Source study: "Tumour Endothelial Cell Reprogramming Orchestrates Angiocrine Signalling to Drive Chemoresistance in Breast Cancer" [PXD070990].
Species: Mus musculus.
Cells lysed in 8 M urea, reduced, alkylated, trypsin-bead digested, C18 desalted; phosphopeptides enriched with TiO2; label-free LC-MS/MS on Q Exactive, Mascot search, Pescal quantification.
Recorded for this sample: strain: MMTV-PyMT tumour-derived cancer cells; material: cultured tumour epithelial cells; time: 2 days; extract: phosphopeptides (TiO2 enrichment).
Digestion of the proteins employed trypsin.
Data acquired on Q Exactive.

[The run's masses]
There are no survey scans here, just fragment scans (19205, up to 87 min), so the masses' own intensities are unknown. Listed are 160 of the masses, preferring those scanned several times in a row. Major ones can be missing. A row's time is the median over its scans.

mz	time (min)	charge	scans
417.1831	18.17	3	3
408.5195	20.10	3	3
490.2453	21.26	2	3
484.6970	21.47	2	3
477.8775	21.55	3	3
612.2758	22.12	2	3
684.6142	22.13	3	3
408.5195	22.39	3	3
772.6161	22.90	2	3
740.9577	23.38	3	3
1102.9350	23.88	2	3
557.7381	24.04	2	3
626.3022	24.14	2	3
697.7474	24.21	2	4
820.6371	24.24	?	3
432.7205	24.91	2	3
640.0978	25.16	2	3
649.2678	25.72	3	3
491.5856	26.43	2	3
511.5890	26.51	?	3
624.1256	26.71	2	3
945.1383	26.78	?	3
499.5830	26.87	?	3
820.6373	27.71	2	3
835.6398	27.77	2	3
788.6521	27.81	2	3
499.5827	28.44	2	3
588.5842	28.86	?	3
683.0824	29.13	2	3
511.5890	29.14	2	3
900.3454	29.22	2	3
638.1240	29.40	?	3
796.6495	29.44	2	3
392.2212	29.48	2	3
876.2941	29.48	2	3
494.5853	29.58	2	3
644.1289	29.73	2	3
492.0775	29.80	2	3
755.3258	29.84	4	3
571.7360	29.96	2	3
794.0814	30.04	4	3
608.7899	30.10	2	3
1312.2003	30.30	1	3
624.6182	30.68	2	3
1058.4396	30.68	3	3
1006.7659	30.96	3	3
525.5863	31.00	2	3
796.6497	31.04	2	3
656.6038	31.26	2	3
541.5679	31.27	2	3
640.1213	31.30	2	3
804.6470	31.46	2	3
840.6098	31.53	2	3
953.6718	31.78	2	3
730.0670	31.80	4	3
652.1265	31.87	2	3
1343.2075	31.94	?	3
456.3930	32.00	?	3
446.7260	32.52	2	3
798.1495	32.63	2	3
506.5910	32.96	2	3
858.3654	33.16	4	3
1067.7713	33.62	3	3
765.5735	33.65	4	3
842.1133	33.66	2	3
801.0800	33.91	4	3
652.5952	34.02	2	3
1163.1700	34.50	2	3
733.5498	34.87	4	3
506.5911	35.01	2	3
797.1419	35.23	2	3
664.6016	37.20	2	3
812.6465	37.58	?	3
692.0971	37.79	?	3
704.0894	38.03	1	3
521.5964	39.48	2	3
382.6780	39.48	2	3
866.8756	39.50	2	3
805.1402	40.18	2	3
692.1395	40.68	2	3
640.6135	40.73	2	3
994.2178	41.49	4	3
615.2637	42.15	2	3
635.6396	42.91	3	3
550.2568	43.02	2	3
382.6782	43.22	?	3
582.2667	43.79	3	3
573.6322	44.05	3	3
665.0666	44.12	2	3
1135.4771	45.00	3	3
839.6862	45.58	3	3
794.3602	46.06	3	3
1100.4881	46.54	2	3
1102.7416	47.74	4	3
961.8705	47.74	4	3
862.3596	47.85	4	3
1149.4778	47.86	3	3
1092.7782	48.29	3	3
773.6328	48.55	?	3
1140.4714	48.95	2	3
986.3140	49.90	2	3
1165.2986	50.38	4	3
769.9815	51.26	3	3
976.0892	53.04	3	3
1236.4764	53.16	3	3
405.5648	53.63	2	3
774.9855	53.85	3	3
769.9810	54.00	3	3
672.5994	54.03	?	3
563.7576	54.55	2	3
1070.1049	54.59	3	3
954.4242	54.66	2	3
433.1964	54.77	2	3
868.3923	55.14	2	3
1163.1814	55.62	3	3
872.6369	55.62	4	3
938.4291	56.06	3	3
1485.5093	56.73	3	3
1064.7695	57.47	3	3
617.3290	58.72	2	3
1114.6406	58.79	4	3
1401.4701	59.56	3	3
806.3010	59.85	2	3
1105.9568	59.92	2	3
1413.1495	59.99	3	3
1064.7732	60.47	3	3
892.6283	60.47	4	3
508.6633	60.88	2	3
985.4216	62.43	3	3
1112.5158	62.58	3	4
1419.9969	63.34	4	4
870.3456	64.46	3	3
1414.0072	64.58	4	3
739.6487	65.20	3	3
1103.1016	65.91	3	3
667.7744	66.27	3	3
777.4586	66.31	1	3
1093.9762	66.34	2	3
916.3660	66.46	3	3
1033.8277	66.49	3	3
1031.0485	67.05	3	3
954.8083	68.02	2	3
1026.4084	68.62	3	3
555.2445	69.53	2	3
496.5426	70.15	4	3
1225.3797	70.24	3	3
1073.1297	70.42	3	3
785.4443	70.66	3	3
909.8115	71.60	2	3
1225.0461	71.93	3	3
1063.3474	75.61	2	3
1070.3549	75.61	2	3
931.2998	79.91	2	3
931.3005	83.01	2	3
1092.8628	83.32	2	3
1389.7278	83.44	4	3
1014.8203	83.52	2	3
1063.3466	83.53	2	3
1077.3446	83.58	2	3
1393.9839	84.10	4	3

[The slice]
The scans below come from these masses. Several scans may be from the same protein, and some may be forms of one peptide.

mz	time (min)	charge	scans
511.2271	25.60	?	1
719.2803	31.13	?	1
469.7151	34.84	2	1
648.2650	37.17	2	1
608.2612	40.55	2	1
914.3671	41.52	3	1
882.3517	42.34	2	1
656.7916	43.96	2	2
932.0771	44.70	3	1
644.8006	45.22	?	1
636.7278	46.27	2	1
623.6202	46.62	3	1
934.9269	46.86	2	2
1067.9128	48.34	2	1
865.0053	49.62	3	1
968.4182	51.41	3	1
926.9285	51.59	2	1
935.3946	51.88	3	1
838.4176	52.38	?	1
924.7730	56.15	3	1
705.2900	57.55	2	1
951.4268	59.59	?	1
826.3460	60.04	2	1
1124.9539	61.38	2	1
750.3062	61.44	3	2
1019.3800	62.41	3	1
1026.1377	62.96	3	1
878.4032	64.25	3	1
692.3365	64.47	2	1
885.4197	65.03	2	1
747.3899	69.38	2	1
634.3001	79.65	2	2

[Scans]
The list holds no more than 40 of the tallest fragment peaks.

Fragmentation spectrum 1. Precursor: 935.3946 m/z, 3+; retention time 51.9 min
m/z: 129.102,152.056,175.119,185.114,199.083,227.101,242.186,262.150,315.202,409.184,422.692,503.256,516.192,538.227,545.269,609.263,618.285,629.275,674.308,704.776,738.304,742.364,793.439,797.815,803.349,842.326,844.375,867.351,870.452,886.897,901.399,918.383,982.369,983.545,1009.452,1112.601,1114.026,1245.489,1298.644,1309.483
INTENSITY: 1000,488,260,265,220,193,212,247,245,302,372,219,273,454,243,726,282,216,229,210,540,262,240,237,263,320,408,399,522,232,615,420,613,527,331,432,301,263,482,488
Likeliest peptide: KLPSESDLLEGEVT[Phospho]DEDEEAEM[Oxidation]SR, 0.99
From: Inactive phospholipase C-like protein 1 (Plcl1, Q3USB7)
Interpreted peaks: y1+ (175.12), b2+ (242.19), y2+ (262.15), y3+ (409.18), PSESD internal (516.19), y4+ (538.23), y5-CH4SO+ (545.27), y5+ (609.26), PSESDL internal (629.28), y6-CH4SO+ (674.31), y12-H3PO4++ (704.78), y6+ (738.30), y14-H3PO4++ (797.82), y7-CH4SO+ (803.35), y7+ (867.35), b8+ (870.45), y8+ (982.37), b9+ (983.55), b12+ (1298.64), y11-H3PO4+ (1309.48)

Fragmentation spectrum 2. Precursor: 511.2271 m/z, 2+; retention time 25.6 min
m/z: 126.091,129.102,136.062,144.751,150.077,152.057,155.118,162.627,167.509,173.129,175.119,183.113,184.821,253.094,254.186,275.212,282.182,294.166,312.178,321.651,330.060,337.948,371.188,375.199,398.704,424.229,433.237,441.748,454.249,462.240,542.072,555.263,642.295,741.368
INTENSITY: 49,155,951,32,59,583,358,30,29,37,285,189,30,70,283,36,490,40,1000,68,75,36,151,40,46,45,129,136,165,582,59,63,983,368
Likeliest peptide: S[Phospho]LVSQDHR, 0.99
From: Rho guanine nucleotide exchange factor 10 (Arhgef10, Q8C033)
Interpreted peaks: y1+ (175.12), b2-H3PO4+ (183.11), a2+ (253.09), b3-H3PO4+ (282.18), y2-H2O+ (294.17), y2+ (312.18), y5++ (321.65), y6++ (371.19), precursor-H3PO4++ (462.24), y4+ (555.26), y5+ (642.30), y6+ (741.37)

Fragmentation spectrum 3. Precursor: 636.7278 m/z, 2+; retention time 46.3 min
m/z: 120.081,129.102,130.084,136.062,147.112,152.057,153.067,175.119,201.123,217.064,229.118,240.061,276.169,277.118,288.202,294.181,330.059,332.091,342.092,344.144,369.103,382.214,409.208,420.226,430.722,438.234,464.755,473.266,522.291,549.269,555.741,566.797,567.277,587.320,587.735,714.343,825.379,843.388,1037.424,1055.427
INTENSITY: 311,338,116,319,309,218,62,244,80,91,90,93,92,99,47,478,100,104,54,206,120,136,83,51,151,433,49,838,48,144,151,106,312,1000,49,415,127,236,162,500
Likeliest peptide: M[Oxidation]S[Phospho]DEFEGSFK, 0.99
From: Bcl2-associated agonist of cell death (Bad, Q61337)
Interpreted peaks: imm(F) (120.08), y1-H2O+ (129.10), y1-NH3+ (130.08), y1+ (147.11), b2-H3PO4+ (217.06), y2-H2O+ (276.17), y2+ (294.18), b3-H3PO4+ (332.09), y4-H2O+ (420.23), y4+ (438.23), y5-H2O+ (549.27), y5+ (567.28), precursor-H3PO4++ (587.74), y6+ (714.34), y7-H2O+ (825.38), y7+ (843.39)

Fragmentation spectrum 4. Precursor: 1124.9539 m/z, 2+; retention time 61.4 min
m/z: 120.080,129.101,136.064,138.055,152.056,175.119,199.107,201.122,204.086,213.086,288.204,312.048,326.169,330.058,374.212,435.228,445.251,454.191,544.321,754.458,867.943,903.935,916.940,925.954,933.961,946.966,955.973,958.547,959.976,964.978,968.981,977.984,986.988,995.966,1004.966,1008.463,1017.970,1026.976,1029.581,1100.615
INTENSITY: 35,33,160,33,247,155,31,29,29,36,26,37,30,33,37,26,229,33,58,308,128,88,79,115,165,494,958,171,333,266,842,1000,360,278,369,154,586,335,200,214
Likeliest peptide: S[Phospho]DS[Phospho]STSRTS[Phospho]AAGFPLVAAQR, 0.10; S[Phospho]DSSTS[Phospho]RTS[Phospho]AAGFPLVAAQR, 0.10; S[Phospho]DSS[Phospho]TSRTS[Phospho]AAGFPLVAAQR, 0.10; S[Phospho]DSST[Phospho]SRTS[Phospho]AAGFPLVAAQR, 0.05
Positional isomers that this scan does not fully resolve.
From: Zinc finger CCCH-type antiviral protein 1 (Zc3hav1, Q3UPF5), if the peptide is right
Interpreted peaks, assuming the first: imm(F) (120.08), y1+ (175.12), y3+ (374.21), y4+ (445.25), y5+ (544.32), y7+ (754.46), y9+ (958.55), y10+ (1029.58), y11+ (1100.62)

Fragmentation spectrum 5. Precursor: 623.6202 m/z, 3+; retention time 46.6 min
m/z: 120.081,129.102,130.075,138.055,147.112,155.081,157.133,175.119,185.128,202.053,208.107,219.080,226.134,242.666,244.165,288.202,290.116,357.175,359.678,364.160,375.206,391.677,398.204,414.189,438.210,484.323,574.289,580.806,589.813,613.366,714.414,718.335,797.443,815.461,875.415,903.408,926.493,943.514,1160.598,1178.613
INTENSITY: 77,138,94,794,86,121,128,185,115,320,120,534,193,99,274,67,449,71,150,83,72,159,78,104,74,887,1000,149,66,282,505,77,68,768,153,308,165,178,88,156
Likeliest peptide: AM[Oxidation]ALGDSS[Phospho]PQTTEPVLR, 0.65; AM[Oxidation]ALGDS[Phospho]SPQTTEPVLR, 0.35
Positional isomers that this scan does not fully resolve.
From: Z-DNA-binding protein 1 (Zbp1, Q9QY24)
Interpreted peaks, assuming the first: b2-CH4SO+ (155.08), AL-CO internal (157.13), y1+ (175.12), AL internal (185.13), b2+ (219.08), y4++ (242.67), y2+ (288.20), b3+ (290.12), ALGD internal (357.18), y4+ (484.32), y5+ (613.37), y6+ (714.41), y7-H2O+ (797.44), y7+ (815.46), y8-NH3+ (926.49), y8+ (943.51)

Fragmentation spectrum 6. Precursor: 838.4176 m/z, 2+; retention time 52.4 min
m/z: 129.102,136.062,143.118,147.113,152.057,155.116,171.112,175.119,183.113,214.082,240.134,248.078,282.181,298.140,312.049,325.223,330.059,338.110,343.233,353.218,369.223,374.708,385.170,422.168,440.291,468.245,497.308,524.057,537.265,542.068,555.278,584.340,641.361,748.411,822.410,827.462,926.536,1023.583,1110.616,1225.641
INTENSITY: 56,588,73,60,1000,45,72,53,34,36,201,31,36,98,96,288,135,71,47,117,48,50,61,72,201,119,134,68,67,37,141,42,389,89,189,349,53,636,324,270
Likeliest peptide: AVS[Phospho]LDSPVSVGSGPPVK, 0.99
From: Nuclear receptor coactivator 3 (Ncoa3, O09000)
Interpreted peaks: y1-H2O+ (129.10), a2+ (143.12), y1+ (147.11), b2+ (171.11), b3-H3PO4+ (240.13), y3-H2O+ (325.22), b3+ (338.11), y3+ (343.23), b4-H3PO4+ (353.22), y4+ (440.29), b5-H3PO4+ (468.25), y5+ (497.31), b6-H3PO4+ (555.28), y6+ (584.34), y7+ (641.36), y9+ (827.46), y10+ (926.54), y11+ (1023.58), y12+ (1110.62), y13+ (1225.64)

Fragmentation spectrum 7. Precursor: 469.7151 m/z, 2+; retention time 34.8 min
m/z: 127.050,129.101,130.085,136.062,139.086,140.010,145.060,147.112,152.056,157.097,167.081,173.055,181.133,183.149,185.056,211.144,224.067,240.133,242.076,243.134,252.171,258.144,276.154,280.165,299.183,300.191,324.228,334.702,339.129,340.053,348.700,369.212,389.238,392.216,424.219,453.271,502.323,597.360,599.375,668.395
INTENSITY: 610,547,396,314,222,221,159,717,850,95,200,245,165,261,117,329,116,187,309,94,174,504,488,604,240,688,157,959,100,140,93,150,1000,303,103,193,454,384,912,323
Likeliest peptide: GDS[Phospho]PIIEK, 0.99
From: PHD finger protein 11 (Phf11, A6H5X4)
Interpreted peaks: y1-H2O+ (129.10), y1-NH3+ (130.09), a2+ (145.06), y1+ (147.11), b2+ (173.06), PI-CO internal (183.15), PI internal (211.14), b3-H3PO4+ (242.08), IE internal (243.13), y2-H2O+ (258.14), y2+ (276.15), y5++ (300.19), PII internal (324.23), y6-H3PO4++ (334.70), b4-H3PO4+ (339.13), b3+ (340.05), y3+ (389.24), y7-H3PO4++ (392.22), PIIE internal (453.27), y4+ (502.32), y5+ (599.38), y6-H3PO4+ (668.40)

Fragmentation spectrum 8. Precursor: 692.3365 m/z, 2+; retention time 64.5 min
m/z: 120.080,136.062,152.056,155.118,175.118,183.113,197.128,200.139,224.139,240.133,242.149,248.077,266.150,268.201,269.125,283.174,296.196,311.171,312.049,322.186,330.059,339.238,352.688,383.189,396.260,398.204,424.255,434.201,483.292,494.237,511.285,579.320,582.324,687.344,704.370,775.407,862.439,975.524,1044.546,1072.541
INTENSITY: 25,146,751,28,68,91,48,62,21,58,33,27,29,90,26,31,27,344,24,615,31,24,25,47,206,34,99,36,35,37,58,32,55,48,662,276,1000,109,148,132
Likeliest peptide: GALS[Phospho]ISAPLGDFR, 0.99
From: Cdc42 effector protein 5 (Cdc42ep5, Q9Z0X0)
Interpreted peaks: imm(F) (120.08), y1+ (175.12), b3-H2O+ (224.14), b3+ (242.15), b4-H3PO4+ (311.17), y2+ (322.19), y6++ (352.69), PLGD internal (383.19), b5-H3PO4+ (424.26), y4+ (494.24), b6-H3PO4+ (511.29), y11-H3PO4++ (579.32), b7-H3PO4+ (582.32), y6-NH3+ (687.34), y6+ (704.37), y7+ (775.41), y8+ (862.44), y9+ (975.52), y10-H3PO4+ (1044.55)

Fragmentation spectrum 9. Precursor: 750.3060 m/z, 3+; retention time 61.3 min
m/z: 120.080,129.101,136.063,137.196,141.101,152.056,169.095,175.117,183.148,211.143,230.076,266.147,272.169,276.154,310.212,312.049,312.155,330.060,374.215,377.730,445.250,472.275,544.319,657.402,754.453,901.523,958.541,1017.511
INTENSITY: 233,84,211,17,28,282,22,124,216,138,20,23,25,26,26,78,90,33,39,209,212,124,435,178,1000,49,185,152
Likeliest peptide: no peptide assigned

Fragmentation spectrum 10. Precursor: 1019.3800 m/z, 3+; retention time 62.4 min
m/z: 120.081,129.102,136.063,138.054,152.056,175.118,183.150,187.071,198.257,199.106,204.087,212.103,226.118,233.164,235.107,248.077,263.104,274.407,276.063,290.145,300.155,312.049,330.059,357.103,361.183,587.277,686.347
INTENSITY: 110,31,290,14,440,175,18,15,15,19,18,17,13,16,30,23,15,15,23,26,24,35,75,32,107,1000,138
Likeliest peptide: C[Carbamidomethyl]DTSNNEEEGELFDFDS[Phospho]GDEVPEADR, 0.40; C[Carbamidomethyl]DTS[Phospho]NNEEEGELFDFDSGDEVPEADR, 0.10; C[Carbamidomethyl]DT[Phospho]SNNEEEGELFDFDSGDEVPEADR, 0.05
Positional isomers that this scan does not fully resolve.
From: Rho guanine nucleotide exchange factor 10 (Arhgef10, Q8C033), if the peptide is right
Interpreted peaks, assuming the first: imm(F) (120.08), y1+ (175.12), EG internal (187.07), FD-CO internal (235.11), FD internal (263.10), b2+ (276.06), y2+ (290.15), GEL internal (300.16), y3+ (361.18), y5+ (587.28), y6+ (686.35)

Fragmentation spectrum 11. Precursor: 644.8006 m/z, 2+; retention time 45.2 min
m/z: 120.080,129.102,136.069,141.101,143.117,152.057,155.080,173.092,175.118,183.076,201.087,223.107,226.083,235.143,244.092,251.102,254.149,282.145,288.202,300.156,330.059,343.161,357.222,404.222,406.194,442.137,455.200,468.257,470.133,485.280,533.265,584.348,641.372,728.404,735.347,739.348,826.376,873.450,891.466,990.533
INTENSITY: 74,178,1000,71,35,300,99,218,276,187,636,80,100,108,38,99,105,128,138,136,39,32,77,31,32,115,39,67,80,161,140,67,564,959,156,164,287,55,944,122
Likeliest peptide: EAVYSGVQS[Phospho]LR, 0.99
From: Zinc finger CCCH-type antiviral protein 1 (Zc3hav1, Q3UPF5)
Interpreted peaks: a2+ (173.09), y1+ (175.12), b2-H2O+ (183.08), b2+ (201.09), YS-CO internal (223.11), YS internal (251.10), b3-H2O+ (282.15), y2+ (288.20), b3+ (300.16), y3-H3PO4+ (357.22), y3+ (455.20), y4-H3PO4+ (485.28), y5-H3PO4+ (584.35), y6-H3PO4+ (641.37), y7-H3PO4+ (728.40), y6+ (739.35), y7+ (826.38), y8-H3PO4+ (891.47), y9-H3PO4+ (990.53)

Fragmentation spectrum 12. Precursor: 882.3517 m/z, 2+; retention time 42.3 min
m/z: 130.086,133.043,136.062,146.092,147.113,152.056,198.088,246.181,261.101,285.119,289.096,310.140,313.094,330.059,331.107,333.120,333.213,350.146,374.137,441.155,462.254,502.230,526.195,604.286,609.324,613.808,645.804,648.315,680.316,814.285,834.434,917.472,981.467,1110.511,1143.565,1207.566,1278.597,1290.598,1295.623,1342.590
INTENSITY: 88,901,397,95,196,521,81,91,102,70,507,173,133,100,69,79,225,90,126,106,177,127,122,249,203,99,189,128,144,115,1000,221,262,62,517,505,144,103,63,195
Likeliest peptide: GAC[Carbamidomethyl]ST[Phospho]PEM[Oxidation]PQFESVK, 0.95
From: Band 4.1-like protein 1 (Epb41l1, Q9Z2H5)
Interpreted peaks: y1-NH3+ (130.09), imm(C(cam)) (133.04), y1+ (147.11), y2+ (246.18), a3+ (261.10), b3+ (289.10), y3+ (333.21), PEM[Oxidation] internal (374.14), y4+ (462.25), PQFE internal (502.23), y10++ (604.29), y5+ (609.32), y11-H3PO4++ (645.80), y7+ (834.43), y8-CH4SO+ (917.47), y8+ (981.47), y9+ (1110.51), y10-CH4SO+ (1143.57), y10+ (1207.57), y11-H3PO4+ (1290.60)

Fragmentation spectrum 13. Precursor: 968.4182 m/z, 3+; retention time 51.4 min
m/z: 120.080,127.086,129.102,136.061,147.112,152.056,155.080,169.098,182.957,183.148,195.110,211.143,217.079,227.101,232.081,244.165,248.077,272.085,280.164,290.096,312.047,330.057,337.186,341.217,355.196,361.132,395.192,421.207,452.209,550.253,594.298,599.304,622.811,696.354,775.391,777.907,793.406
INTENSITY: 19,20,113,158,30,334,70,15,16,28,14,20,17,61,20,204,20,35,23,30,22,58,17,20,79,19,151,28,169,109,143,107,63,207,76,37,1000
Likeliest peptide: SSDAPFGHQFSEEAAGPLS[Phospho]DPPPEEPK, 0.85; SSDAPFGHQFS[Phospho]EEAAGPLSDPPPEEPK, 0.05
Positional isomers that this scan does not fully resolve.
From: G patch domain-containing protein 8 (Gpatch8, A2A6A1)
Interpreted peaks, assuming the first: imm(F) (120.08), GP-CO internal (127.09), y1-H2O+ (129.10), y1+ (147.11), GP internal (155.08), AP internal (169.10), PL-CO internal (183.15), PP internal (195.11), PL internal (211.14), SE internal (217.08), PE internal (227.10), y2+ (244.17), b3-H2O+ (272.09), b3+ (290.10), y3-H2O+ (355.20), b4+ (361.13), PPPE internal (421.21), y11-H3PO4++ (594.30), y5+ (599.30), y12-H3PO4++ (622.81), y6+ (696.35), y7-H2O+ (775.39), y7+ (793.41)

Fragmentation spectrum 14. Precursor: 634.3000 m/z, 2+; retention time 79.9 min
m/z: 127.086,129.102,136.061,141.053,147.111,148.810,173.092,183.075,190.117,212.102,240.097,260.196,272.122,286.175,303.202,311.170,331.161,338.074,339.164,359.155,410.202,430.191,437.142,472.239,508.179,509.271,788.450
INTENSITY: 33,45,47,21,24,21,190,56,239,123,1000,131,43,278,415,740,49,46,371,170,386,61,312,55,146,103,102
Likeliest peptide: not identified

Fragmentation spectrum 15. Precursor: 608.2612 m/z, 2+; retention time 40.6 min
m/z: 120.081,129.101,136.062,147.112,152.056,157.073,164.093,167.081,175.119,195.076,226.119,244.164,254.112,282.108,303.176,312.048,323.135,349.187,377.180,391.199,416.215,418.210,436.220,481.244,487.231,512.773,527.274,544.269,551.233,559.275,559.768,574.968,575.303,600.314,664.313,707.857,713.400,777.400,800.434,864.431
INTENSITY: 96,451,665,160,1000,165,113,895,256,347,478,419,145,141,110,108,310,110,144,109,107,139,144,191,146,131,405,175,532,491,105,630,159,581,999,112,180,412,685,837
Likeliest peptide: SS[Phospho]PSIIC[Carbamidomethyl]M[Oxidation]PK, 0.85; S[Phospho]SPSIIC[Carbamidomethyl]M[Oxidation]PK, 0.15
Positional isomers that this scan does not fully resolve.
From: CCR4-NOT transcription complex subunit 2 (Cnot2, Q8C5L3)
Interpreted peaks, assuming the first: y1-H2O+ (129.10), y1+ (147.11), y2+ (244.16), b3-H3PO4+ (254.11), y3+ (391.20), y8++ (481.24), y4-CH4SO+ (487.23), y4+ (551.23), precursor-H3PO4++ (559.28), y5-CH4SO+ (600.31), y5+ (664.31), y6-CH4SO+ (713.40), y6+ (777.40), y7-CH4SO+ (800.43), y7+ (864.43)

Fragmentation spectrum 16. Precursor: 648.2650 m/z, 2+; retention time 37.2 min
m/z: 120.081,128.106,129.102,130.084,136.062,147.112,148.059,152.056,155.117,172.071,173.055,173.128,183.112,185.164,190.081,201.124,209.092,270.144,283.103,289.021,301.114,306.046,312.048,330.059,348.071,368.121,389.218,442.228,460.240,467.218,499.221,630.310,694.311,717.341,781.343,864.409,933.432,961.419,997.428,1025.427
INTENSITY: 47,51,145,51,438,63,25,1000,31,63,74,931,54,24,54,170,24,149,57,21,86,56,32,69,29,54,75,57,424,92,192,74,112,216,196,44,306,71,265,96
Likeliest peptide: TVS[Phospho]FSSM[Oxidation]PSEK, 0.99
From: Inactive phospholipase C-like protein 1 (Plcl1, Q3USB7)
Interpreted peaks: imm(F) (120.08), y1-H2O+ (129.10), y1+ (147.11), a2+ (173.13), b2-H2O+ (183.11), b2+ (201.12), b3-H3PO4+ (270.14), b3+ (368.12), y4-H2O+ (442.23), y4+ (460.24), y9-H3PO4++ (499.22), y6-CH4SO+ (630.31), y6+ (694.31), y7-CH4SO+ (717.34), y7+ (781.34), y8-CH4SO+ (864.41), y9-H3PO4+ (997.43)

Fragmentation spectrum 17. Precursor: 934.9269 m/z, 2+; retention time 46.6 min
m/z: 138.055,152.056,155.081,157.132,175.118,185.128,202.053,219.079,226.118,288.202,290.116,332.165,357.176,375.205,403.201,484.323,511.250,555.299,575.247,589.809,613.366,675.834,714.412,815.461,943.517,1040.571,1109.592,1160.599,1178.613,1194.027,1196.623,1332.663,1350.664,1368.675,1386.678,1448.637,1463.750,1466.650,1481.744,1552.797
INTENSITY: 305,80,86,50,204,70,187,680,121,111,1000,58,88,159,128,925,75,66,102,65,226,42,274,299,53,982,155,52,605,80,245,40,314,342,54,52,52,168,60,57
Likeliest peptide: AM[Oxidation]ALGDSS[Phospho]PQTTEPVLR, 0.99
From: Z-DNA-binding protein 1 (Zbp1, Q9QY24)
Interpreted peaks: b2-CH4SO+ (155.08), AL-CO internal (157.13), y1+ (175.12), AL internal (185.13), b2+ (219.08), b3-CH4SO+ (226.12), y2+ (288.20), b3+ (290.12), M[Oxidation]AL internal (332.17), ALGD internal (357.18), a4+ (375.21), b4+ (403.20), y4+ (484.32), b6-CH4SO+ (511.25), y10-H3PO4++ (555.30), b6+ (575.25), y5+ (613.37), y6+ (714.41), y7+ (815.46), y8+ (943.52), y9+ (1040.57), y10-H3PO4+ (1109.59), y11-H3PO4+ (1196.62), y13-H3PO4+ (1368.68), y13-H2O+ (1448.64), y13+ (1466.65), y14-H3PO4+ (1481.74), y15-H3PO4+ (1552.80)

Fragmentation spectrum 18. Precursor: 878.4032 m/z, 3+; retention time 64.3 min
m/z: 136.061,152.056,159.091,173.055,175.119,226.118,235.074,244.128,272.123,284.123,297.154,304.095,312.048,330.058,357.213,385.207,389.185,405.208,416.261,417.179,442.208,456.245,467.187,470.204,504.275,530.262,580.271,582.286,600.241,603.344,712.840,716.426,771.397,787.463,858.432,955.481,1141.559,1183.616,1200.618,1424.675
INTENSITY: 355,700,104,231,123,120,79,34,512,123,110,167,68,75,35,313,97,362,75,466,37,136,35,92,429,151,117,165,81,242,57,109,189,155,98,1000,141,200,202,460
Likeliest peptide: SM[Oxidation]S[Phospho]LIPTSPQAPGEWPSPEELGAR, 0.55; SM[Oxidation]SLIPTS[Phospho]PQAPGEWPSPEELGAR, 0.25; S[Phospho]M[Oxidation]SLIPTSPQAPGEWPSPEELGAR, 0.05
Positional isomers that this scan does not fully resolve.
From: Protein Smaug homolog 2 (Samd4b, Q80XS6)
Interpreted peaks, assuming the first: imm(W) (159.09), y1+ (175.12), APG internal (226.12), b2+ (235.07), PGE internal (284.12), PQA internal (297.15), b3-H3PO4+ (304.10), y4+ (416.26), b4-H3PO4+ (417.18), PGEW internal (470.20), b5-H3PO4+ (530.26), PQAPGE internal (580.27), PTSPQA internal (582.29), y13++ (712.84), y7+ (771.40), y8+ (858.43), y9+ (955.48), y10+ (1141.56), y13+ (1424.68)

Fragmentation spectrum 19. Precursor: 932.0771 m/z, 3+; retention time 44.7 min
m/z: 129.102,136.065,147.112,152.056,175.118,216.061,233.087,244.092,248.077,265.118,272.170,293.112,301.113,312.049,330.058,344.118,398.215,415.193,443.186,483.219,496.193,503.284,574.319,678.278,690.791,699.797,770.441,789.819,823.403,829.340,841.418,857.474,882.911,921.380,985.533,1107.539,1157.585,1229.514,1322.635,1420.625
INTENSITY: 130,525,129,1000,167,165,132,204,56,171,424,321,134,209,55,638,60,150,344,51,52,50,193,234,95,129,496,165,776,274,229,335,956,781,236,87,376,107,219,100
Likeliest peptide: YEVAAQHEADDGS[Phospho]ALGDGASPVAEQVK, 0.90
From: Y+L amino acid transporter 1 (Slc7a7, Q9Z1K8)
Interpreted peaks: y1-H2O+ (129.10), y1+ (147.11), DGA internal (244.09), a2+ (265.12), b2+ (293.11), GDGA internal (301.11), y4+ (503.28), y5+ (574.32), b13-H3PO4++ (678.28), y7+ (770.44), y8+ (857.47), y10+ (985.53), y12+ (1157.59), b11+ (1229.51)

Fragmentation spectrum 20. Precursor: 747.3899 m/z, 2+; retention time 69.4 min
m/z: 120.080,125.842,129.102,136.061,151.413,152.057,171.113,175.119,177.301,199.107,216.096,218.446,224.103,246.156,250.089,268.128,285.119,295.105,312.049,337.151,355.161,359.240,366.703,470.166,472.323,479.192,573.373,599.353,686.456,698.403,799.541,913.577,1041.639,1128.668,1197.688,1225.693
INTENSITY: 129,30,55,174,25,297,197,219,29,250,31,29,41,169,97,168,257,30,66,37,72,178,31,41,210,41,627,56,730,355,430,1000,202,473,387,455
Likeliest peptide: TPS[Phospho]SQNLLTLLAR, 0.95
From: Serine/threonine-protein kinase ULK1 (Ulk1, O70405)
Interpreted peaks: a2+ (171.11), y1+ (175.12), b2+ (199.11), SQ internal (216.10), y2+ (246.16), b3-H3PO4+ (268.13), b4-H3PO4+ (355.16), y3+ (359.24), y4+ (472.32), y5+ (573.37), y11-H3PO4++ (599.35), y6+ (686.46), precursor-H3PO4++ (698.40), y7+ (799.54), y8+ (913.58), y9+ (1041.64), y10+ (1128.67), y11-H3PO4+ (1197.69)

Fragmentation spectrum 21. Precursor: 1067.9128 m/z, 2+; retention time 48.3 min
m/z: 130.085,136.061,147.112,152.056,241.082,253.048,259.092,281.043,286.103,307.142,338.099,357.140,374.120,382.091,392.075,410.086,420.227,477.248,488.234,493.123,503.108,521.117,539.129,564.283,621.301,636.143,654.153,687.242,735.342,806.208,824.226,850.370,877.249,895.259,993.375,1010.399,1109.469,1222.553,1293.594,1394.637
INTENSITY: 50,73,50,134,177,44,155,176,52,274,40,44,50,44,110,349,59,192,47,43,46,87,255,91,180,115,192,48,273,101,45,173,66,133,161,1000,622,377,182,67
Likeliest peptide: C[Trioxidation]EEEDSTALVC[Carbamidomethyl]DNGSGLC[Carbamidomethyl]K, 0.85
From: Actin, aortic smooth muscle (Acta2, P62737)
Interpreted peaks: y1-NH3+ (130.09), y1+ (147.11), EE-H2O internal (241.08), a2+ (253.05), EE internal (259.09), b2+ (281.04), y2+ (307.14), EED internal (374.12), a3+ (382.09), b3-H2O+ (392.08), b3+ (410.09), y3+ (420.23), y4+ (477.25), b4-H2O+ (521.12), b4+ (539.13), y5+ (564.28), y6+ (621.30), b5-H2O+ (636.14), b5+ (654.15), y7+ (735.34), b7-H2O+ (824.23), y8+ (850.37), b8-H2O+ (895.26), y9-NH3+ (993.38), y9+ (1010.40), y10+ (1109.47), y11+ (1222.55), y12+ (1293.59), y13+ (1394.64)

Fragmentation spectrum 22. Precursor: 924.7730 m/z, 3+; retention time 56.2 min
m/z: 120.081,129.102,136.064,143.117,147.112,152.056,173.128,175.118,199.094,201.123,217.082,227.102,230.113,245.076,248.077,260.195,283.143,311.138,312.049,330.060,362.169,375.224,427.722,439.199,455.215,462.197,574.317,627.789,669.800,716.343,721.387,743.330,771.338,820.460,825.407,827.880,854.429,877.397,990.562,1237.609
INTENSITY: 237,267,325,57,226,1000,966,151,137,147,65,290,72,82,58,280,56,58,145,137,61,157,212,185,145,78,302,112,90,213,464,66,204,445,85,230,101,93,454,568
Likeliest peptide: SLPELDRDKS[Phospho]DSETEGLVFAQDLK, 0.40; SLPELDRDKSDS[Phospho]ETEGLVFAQDLK, 0.40; SLPELDRDKSDSET[Phospho]EGLVFAQDLK, 0.10
Positional isomers that this scan does not fully resolve.
From: Band 4.1-like protein 1 (Epb41l1, Q9Z2H5)
Interpreted peaks, assuming the first: imm(F) (120.08), y1-H2O+ (129.10), y1+ (147.11), a2+ (173.13), b2+ (201.12), SE internal (217.08), PE internal (227.10), y2+ (260.20), y3+ (375.22), b8-NH3++ (455.22), FAQD internal (462.20), y5+ (574.32), y6+ (721.39), y7+ (820.46), y9+ (990.56), y22-H3PO4++ (1237.61)

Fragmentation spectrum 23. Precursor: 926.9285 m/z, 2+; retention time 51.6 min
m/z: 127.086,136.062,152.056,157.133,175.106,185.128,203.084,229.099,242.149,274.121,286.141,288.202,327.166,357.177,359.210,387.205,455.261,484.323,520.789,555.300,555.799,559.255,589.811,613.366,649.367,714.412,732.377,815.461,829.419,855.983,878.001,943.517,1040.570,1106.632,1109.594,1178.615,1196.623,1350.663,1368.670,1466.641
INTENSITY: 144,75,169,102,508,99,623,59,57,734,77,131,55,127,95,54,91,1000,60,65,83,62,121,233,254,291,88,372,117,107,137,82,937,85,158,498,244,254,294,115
Compared with scan 17, the neutral mass is about 16.00 Da lighter. Recurring here: that scan's y2+, y4+, y5+, y6+, y7+, y8+, y9+ and y13+. Moved by the same mass: scan 17's b2+ to 203.08, b3+ to 274.12, b4+ to 387.21, b6+ to 559.26.
Likeliest peptide: AMALGDSS[Phospho]PQTTEPVLR, 0.98
From: Z-DNA-binding protein 1 (Zbp1, Q9QY24)
Interpreted peaks: AL-CO internal (157.13), AL internal (185.13), b2+ (203.08), ALG internal (242.15), b3+ (274.12), LGD internal (286.14), y2+ (288.20), PQT internal (327.17), ALGD internal (357.18), a4+ (359.21), b4+ (387.21), y4+ (484.32), y9++ (520.79), y10-H3PO4++ (555.30), y10-H3PO4++ isotope (555.80), b6+ (559.26), y5+ (613.37), y6+ (714.41), y7+ (815.46), y8+ (943.52), y9+ (1040.57), y10-H3PO4+ (1109.59), y11-H3PO4+ (1196.62), y13-H3PO4+ (1368.67), y13+ (1466.64)

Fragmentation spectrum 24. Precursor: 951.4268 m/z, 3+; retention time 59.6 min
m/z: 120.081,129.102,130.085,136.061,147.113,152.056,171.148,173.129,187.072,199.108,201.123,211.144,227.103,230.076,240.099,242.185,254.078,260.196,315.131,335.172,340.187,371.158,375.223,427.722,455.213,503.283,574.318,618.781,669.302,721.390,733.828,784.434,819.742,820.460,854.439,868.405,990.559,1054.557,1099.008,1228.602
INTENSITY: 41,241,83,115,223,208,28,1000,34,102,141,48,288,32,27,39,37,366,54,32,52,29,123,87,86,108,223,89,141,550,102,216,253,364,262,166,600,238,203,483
Likeliest peptide: SLPELDRDKS[Phospho]DS[Phospho]ETEGLVFAQDLK, 0.50; SLPELDRDKSDS[Phospho]ET[Phospho]EGLVFAQDLK, 0.15; SLPELDRDKS[Phospho]DSET[Phospho]EGLVFAQDLK, 0.15
Positional isomers that this scan does not fully resolve.
From: Band 4.1-like protein 1 (Epb41l1, Q9Z2H5)
Interpreted peaks, assuming the first: imm(F) (120.08), y1-H2O+ (129.10), y1-NH3+ (130.09), y1+ (147.11), a2+ (173.13), EG internal (187.07), PE-CO internal (199.11), b2+ (201.12), LP internal (211.14), PE internal (227.10), y2-H2O+ (242.19), y2+ (260.20), AQD internal (315.13), LPE internal (340.19), y3+ (375.22), b8-NH3++ (455.21), y4+ (503.28), y5+ (574.32), y6+ (721.39), y7+ (820.46), y9+ (990.56), b9+ (1054.56)

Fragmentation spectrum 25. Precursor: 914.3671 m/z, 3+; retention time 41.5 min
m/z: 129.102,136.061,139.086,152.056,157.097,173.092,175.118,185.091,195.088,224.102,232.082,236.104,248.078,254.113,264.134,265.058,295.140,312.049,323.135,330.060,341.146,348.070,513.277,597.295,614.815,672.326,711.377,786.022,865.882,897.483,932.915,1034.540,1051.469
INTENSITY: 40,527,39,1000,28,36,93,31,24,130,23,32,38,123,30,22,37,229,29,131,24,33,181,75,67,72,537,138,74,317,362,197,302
Likeliest peptide: ATS[Phospho]PSS[Phospho]SVSGDFDDGHHSVPTPGPSR, 0.25; ATS[Phospho]PS[Phospho]SSVSGDFDDGHHSVPTPGPSR, 0.25; ATS[Phospho]PSSS[Phospho]VSGDFDDGHHSVPTPGPSR, 0.20
Positional isomers that this scan does not fully resolve.
From: Protein polybromo-1 (Pbrm1, Q8BSQ9), if the peptide is right
Interpreted peaks, assuming the first: b2+ (173.09), y1+ (175.12), y5+ (513.28), y6-NH3+ (597.30), y12++ (614.82), y13++ (672.33), y7+ (711.38), y9+ (897.48), y18++ (932.92), y10+ (1034.54)

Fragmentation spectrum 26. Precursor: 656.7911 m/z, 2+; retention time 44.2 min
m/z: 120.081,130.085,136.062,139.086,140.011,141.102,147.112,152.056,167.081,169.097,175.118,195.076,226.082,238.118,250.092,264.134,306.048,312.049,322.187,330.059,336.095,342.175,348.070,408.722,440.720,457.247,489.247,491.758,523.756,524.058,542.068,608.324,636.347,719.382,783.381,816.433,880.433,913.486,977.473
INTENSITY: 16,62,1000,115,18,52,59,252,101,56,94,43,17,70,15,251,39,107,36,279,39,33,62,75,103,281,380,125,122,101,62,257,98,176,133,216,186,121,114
Likeliest peptide: APS[Phospho]PPM[Oxidation]SQVFR, 0.99
From: Eukaryotic translation initiation factor 4E transporter (Eif4enif1, Q9EST3)
Interpreted peaks: imm(F) (120.08), a2+ (141.10), b2+ (169.10), y1+ (175.12), b3-H3PO4+ (238.12), y2+ (322.19), b3+ (336.10), y7-CH4SO++ (408.72), y7++ (440.72), y8-CH4SO++ (457.25), y8++ (489.25), y9-H3PO4++ (523.76), y5+ (636.35), y6-CH4SO+ (719.38), y6+ (783.38), y7-CH4SO+ (816.43), y7+ (880.43), y8-CH4SO+ (913.49)

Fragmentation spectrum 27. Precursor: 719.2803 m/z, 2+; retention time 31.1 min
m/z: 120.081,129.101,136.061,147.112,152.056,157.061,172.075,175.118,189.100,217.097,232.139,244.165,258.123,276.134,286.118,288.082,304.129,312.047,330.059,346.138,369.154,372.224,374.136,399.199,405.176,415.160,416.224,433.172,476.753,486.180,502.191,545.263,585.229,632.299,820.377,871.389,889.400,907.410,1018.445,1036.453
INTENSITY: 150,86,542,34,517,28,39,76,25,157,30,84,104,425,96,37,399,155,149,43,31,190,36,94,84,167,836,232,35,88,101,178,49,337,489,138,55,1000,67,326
Likeliest peptide: SS[Phospho]FESTSSEPSGR, 0.75; S[Phospho]SFESTSSEPSGR, 0.20
Positional isomers that this scan does not fully resolve.
From: Methylated-DNA--protein-cysteine methyltransferase (Mgmt, P26187)
Interpreted peaks, assuming the first: imm(F) (120.08), b2-H3PO4+ (157.06), y1+ (175.12), y2+ (232.14), b3-H3PO4+ (304.13), y4-NH3+ (399.20), y4+ (416.22), b4-H3PO4+ (433.17), y5+ (545.26), y6+ (632.30), y8+ (820.38), y9-H2O+ (889.40), y9+ (907.41), y10-H2O+ (1018.45), y10+ (1036.45)

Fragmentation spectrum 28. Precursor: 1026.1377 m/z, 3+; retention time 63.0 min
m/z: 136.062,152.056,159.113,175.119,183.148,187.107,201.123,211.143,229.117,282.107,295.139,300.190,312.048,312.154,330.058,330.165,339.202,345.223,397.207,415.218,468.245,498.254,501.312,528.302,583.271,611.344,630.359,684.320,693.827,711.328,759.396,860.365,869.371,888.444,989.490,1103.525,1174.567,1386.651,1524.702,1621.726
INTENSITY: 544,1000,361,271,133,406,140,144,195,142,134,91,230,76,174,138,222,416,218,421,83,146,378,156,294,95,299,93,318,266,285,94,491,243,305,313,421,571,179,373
Likeliest peptide: SVIDITPLQEDQPSS[Phospho]PDANTEEEGVGLR, 0.85; SVIDITPLQEDQPS[Phospho]SPDANTEEEGVGLR, 0.15
Positional isomers that this scan does not fully resolve.
From: Rho guanine nucleotide exchange factor 10 (Arhgef10, Q8C033)
Interpreted peaks, assuming the first: a2+ (159.11), y1+ (175.12), PL-CO internal (183.15), b2+ (187.11), ID-CO internal (201.12), PL internal (211.14), ID internal (229.12), b3+ (300.19), DIT-H2O internal (312.15), DIT internal (330.17), PLQ internal (339.20), y3+ (345.22), b4-H2O+ (397.21), b4+ (415.22), PLQE internal (468.25), y5+ (501.31), b5+ (528.30), PLQED internal (583.27), b6-H2O+ (611.34), y6+ (630.36), y13++ (693.83), PLQEDQ internal (711.33), y7+ (759.40), y16-H2O++ (860.37), y16++ (869.37), y8+ (888.44), y9+ (989.49), y10+ (1103.53), y11+ (1174.57), y13+ (1386.65)

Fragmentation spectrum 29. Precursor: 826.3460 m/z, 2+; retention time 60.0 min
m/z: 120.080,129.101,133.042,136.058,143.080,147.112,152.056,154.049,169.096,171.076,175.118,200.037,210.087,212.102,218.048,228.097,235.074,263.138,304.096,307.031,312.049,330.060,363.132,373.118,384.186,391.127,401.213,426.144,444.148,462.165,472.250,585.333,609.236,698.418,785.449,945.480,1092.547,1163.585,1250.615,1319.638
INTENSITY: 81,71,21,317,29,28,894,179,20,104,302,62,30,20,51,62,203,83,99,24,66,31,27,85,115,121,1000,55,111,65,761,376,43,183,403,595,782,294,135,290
Likeliest peptide: SM[Oxidation]S[Phospho]SAFC[Carbamidomethyl]SLLAPER, 0.98
From: Ras and Rab interactor 1 (Rin1, Q921Q7)
Interpreted peaks: imm(F) (120.08), imm(C(cam)) (133.04), AP internal (169.10), b2-CH4SO+ (171.08), y1+ (175.12), b2+ (235.07), b3-H3PO4+ (304.10), y3-NH3+ (384.19), b4-H3PO4+ (391.13), y3+ (401.21), b5-H3PO4+ (462.17), y4+ (472.25), y5+ (585.33), b6-H3PO4+ (609.24), y6+ (698.42), y7+ (785.45), y8+ (945.48), y9+ (1092.55), y10+ (1163.59), y11+ (1250.62), y12-H3PO4+ (1319.64)

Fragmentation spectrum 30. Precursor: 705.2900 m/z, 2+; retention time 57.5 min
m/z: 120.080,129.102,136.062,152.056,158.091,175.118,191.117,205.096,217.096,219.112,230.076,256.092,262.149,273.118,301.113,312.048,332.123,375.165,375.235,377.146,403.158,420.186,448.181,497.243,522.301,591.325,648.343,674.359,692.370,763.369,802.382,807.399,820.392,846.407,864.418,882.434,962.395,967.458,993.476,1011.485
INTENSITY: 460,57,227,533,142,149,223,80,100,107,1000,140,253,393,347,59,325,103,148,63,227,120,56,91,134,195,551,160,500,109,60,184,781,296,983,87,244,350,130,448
Likeliest peptide: GGDAFGDTS[Phospho]FLSR, 0.95
From: Cdc42 effector protein 5 (Cdc42ep5, Q9Z0X0)
Interpreted peaks: imm(F) (120.08), y1-NH3+ (158.09), y1+ (175.12), AF-CO internal (191.12), FG internal (205.10), AF internal (219.11), b3+ (230.08), y2+ (262.15), a4+ (273.12), b4+ (301.11), y3+ (375.24), a5+ (420.19), b5+ (448.18), y4+ (522.30), y5-H3PO4+ (591.33), y6-H3PO4+ (692.37), y7-H3PO4+ (807.40), y8-H3PO4+ (864.42), y8+ (962.40), y9-H3PO4+ (1011.49)

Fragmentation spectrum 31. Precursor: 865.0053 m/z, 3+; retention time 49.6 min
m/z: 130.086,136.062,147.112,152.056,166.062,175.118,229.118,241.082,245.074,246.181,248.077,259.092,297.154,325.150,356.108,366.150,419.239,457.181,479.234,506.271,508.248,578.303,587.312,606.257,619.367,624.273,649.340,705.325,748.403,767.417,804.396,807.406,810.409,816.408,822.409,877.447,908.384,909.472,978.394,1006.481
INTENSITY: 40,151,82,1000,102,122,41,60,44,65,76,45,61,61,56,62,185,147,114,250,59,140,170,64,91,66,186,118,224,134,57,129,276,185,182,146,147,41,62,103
Likeliest peptide: HS[Phospho]SYPAGTEEDEGM[Oxidation]EEELSPFR, 0.40; HSS[Phospho]YPAGTEEDEGM[Oxidation]EEELSPFR, 0.35; HSSYPAGT[Phospho]EEDEGM[Oxidation]EEELSPFR, 0.15
Positional isomers that this scan does not fully resolve.
From: Bcl2-associated agonist of cell death (Bad, Q61337)
Interpreted peaks, assuming the first: y1+ (175.12), y3+ (419.24), b4-H3PO4+ (457.18), y4+ (506.27), y6+ (748.40), y7+ (877.45), y8+ (1006.48)

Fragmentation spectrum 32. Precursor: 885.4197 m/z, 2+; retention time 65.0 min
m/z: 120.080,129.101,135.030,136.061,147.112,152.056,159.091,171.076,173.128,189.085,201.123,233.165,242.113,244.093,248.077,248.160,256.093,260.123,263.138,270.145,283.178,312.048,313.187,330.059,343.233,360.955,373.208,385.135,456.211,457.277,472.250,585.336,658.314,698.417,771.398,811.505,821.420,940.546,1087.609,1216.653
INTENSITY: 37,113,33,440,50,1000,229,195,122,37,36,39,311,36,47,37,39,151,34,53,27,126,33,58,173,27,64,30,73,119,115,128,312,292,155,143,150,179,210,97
Likeliest peptide: SLS[Phospho]ADEFEILQNPVK, 0.95; S[Phospho]LSADEFEILQNPVK, 0.05
Positional isomers that this scan does not fully resolve.
From: Retroelement silencing factor 1 (Resf1, Q5DTW7)
Interpreted peaks, assuming the first: imm(F) (120.08), y1-H2O+ (129.10), y1+ (147.11), a2+ (173.13), b2+ (201.12), b3-H3PO4+ (270.15), y3+ (343.23), b5-H3PO4+ (456.21), y4+ (457.28), y5+ (585.34), y6+ (698.42), y7+ (811.51), y8+ (940.55), y9+ (1087.61), y10+ (1216.65)

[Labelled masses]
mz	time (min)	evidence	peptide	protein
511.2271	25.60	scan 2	S[Phospho]LVSQDHR	Arhgef10
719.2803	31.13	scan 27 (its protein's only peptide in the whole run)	SS[Phospho]FESTSSEPSGR (site uncertain)	Mgmt (rests on one peptide)
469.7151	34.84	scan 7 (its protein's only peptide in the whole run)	GDS[Phospho]PIIEK	Phf11 (rests on one peptide)
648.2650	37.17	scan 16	TVS[Phospho]FSSM[Oxidation]PSEK	Plcl1
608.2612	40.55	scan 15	SS[Phospho]PSIIC[Carbamidomethyl]M[Oxidation]PK (site uncertain)	Cnot2
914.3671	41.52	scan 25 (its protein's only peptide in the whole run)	ATS[Phospho]PSS[Phospho]SVSGDFDDGHHSVPTPGPSR (only a guess)	Pbrm1, if the peptide is right (rests on one peptide)
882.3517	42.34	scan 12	GAC[Carbamidomethyl]ST[Phospho]PEM[Oxidation]PQFESVK	Epb41l1
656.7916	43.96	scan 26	APS[Phospho]PPM[Oxidation]SQVFR	Eif4enif1
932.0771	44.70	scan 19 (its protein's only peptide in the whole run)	YEVAAQHEADDGS[Phospho]ALGDGASPVAEQVK	Slc7a7 (rests on one peptide)
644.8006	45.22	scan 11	EAVYSGVQS[Phospho]LR	Zc3hav1
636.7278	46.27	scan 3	M[Oxidation]S[Phospho]DEFEGSFK	Bad
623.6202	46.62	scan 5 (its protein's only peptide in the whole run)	AM[Oxidation]ALGDSS[Phospho]PQTTEPVLR (site uncertain)	Zbp1 (rests on one peptide)
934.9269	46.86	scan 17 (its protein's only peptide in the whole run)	AM[Oxidation]ALGDSS[Phospho]PQTTEPVLR	Zbp1 (rests on one peptide)
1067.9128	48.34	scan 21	C[Trioxidation]EEEDSTALVC[Carbamidomethyl]DNGSGLC[Carbamidomethyl]K	Acta2
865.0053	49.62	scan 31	HS[Phospho]SYPAGTEEDEGM[Oxidation]EEELSPFR (site uncertain)	Bad
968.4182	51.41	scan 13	SSDAPFGHQFSEEAAGPLS[Phospho]DPPPEEPK (site uncertain)	Gpatch8
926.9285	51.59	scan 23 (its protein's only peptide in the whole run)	AMALGDSS[Phospho]PQTTEPVLR	Zbp1 (rests on one peptide)
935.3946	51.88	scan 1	KLPSESDLLEGEVT[Phospho]DEDEEAEM[Oxidation]SR	Plcl1
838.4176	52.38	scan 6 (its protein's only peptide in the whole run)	AVS[Phospho]LDSPVSVGSGPPVK	Ncoa3 (rests on one peptide)
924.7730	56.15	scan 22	SLPELDRDKS[Phospho]DSETEGLVFAQDLK (site uncertain)	Epb41l1
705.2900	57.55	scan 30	GGDAFGDTS[Phospho]FLSR	Cdc42ep5
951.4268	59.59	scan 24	SLPELDRDKS[Phospho]DS[Phospho]ETEGLVFAQDLK (site uncertain)	Epb41l1
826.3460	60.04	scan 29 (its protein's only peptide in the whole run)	SM[Oxidation]S[Phospho]SAFC[Carbamidomethyl]SLLAPER	Rin1 (rests on one peptide)
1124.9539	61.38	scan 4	S[Phospho]DS[Phospho]STSRTS[Phospho]AAGFPLVAAQR (only a guess)	Zc3hav1, if the peptide is right
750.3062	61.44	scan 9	not assigned	-
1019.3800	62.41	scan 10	C[Carbamidomethyl]DTSNNEEEGELFDFDS[Phospho]GDEVPEADR (only a guess)	Arhgef10, if the peptide is right
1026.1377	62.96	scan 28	SVIDITPLQEDQPSS[Phospho]PDANTEEEGVGLR (site uncertain)	Arhgef10
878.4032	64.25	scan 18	SM[Oxidation]S[Phospho]LIPTSPQAPGEWPSPEELGAR (site uncertain)	Samd4b
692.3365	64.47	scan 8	GALS[Phospho]ISAPLGDFR	Cdc42ep5
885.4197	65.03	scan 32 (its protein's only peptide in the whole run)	SLS[Phospho]ADEFEILQNPVK (site uncertain)	Resf1 (rests on one peptide)
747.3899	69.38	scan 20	TPS[Phospho]SQNLLTLLAR	Ulk1
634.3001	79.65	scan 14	not assigned	-

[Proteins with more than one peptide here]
- Scans 1 and 16: 2 peptides of Inactive phospholipase C-like protein 1 (Plcl1, Q3USB7). These scans cover residues 94-104 and 544-567 of its 1096 residues.
- Scans 2 and 28: 2 peptides of Rho guanine nucleotide exchange factor 10 (Arhgef10, Q8C033). These scans cover residues 94-121 and 355-362 of its 1345 residues. Scan 10 may belong here too.
- Scans 3 and 31: 2 peptides of Bcl2-associated agonist of cell death (Bad, Q61337). These scans cover residues 110-131 and 154-163 of its 204 residues.
- Scans 8 and 30: 2 peptides of Cdc42 effector protein 5 (Cdc42ep5, Q9Z0X0). These scans cover residues 19-31 and 39-51 of its 150 residues.
- Scans 12, 22 and 24: 2 peptides of Band 4.1-like protein 1 (Epb41l1, Q9Z2H5). These scans cover residues 639-662 and 681-695 of its 879 residues.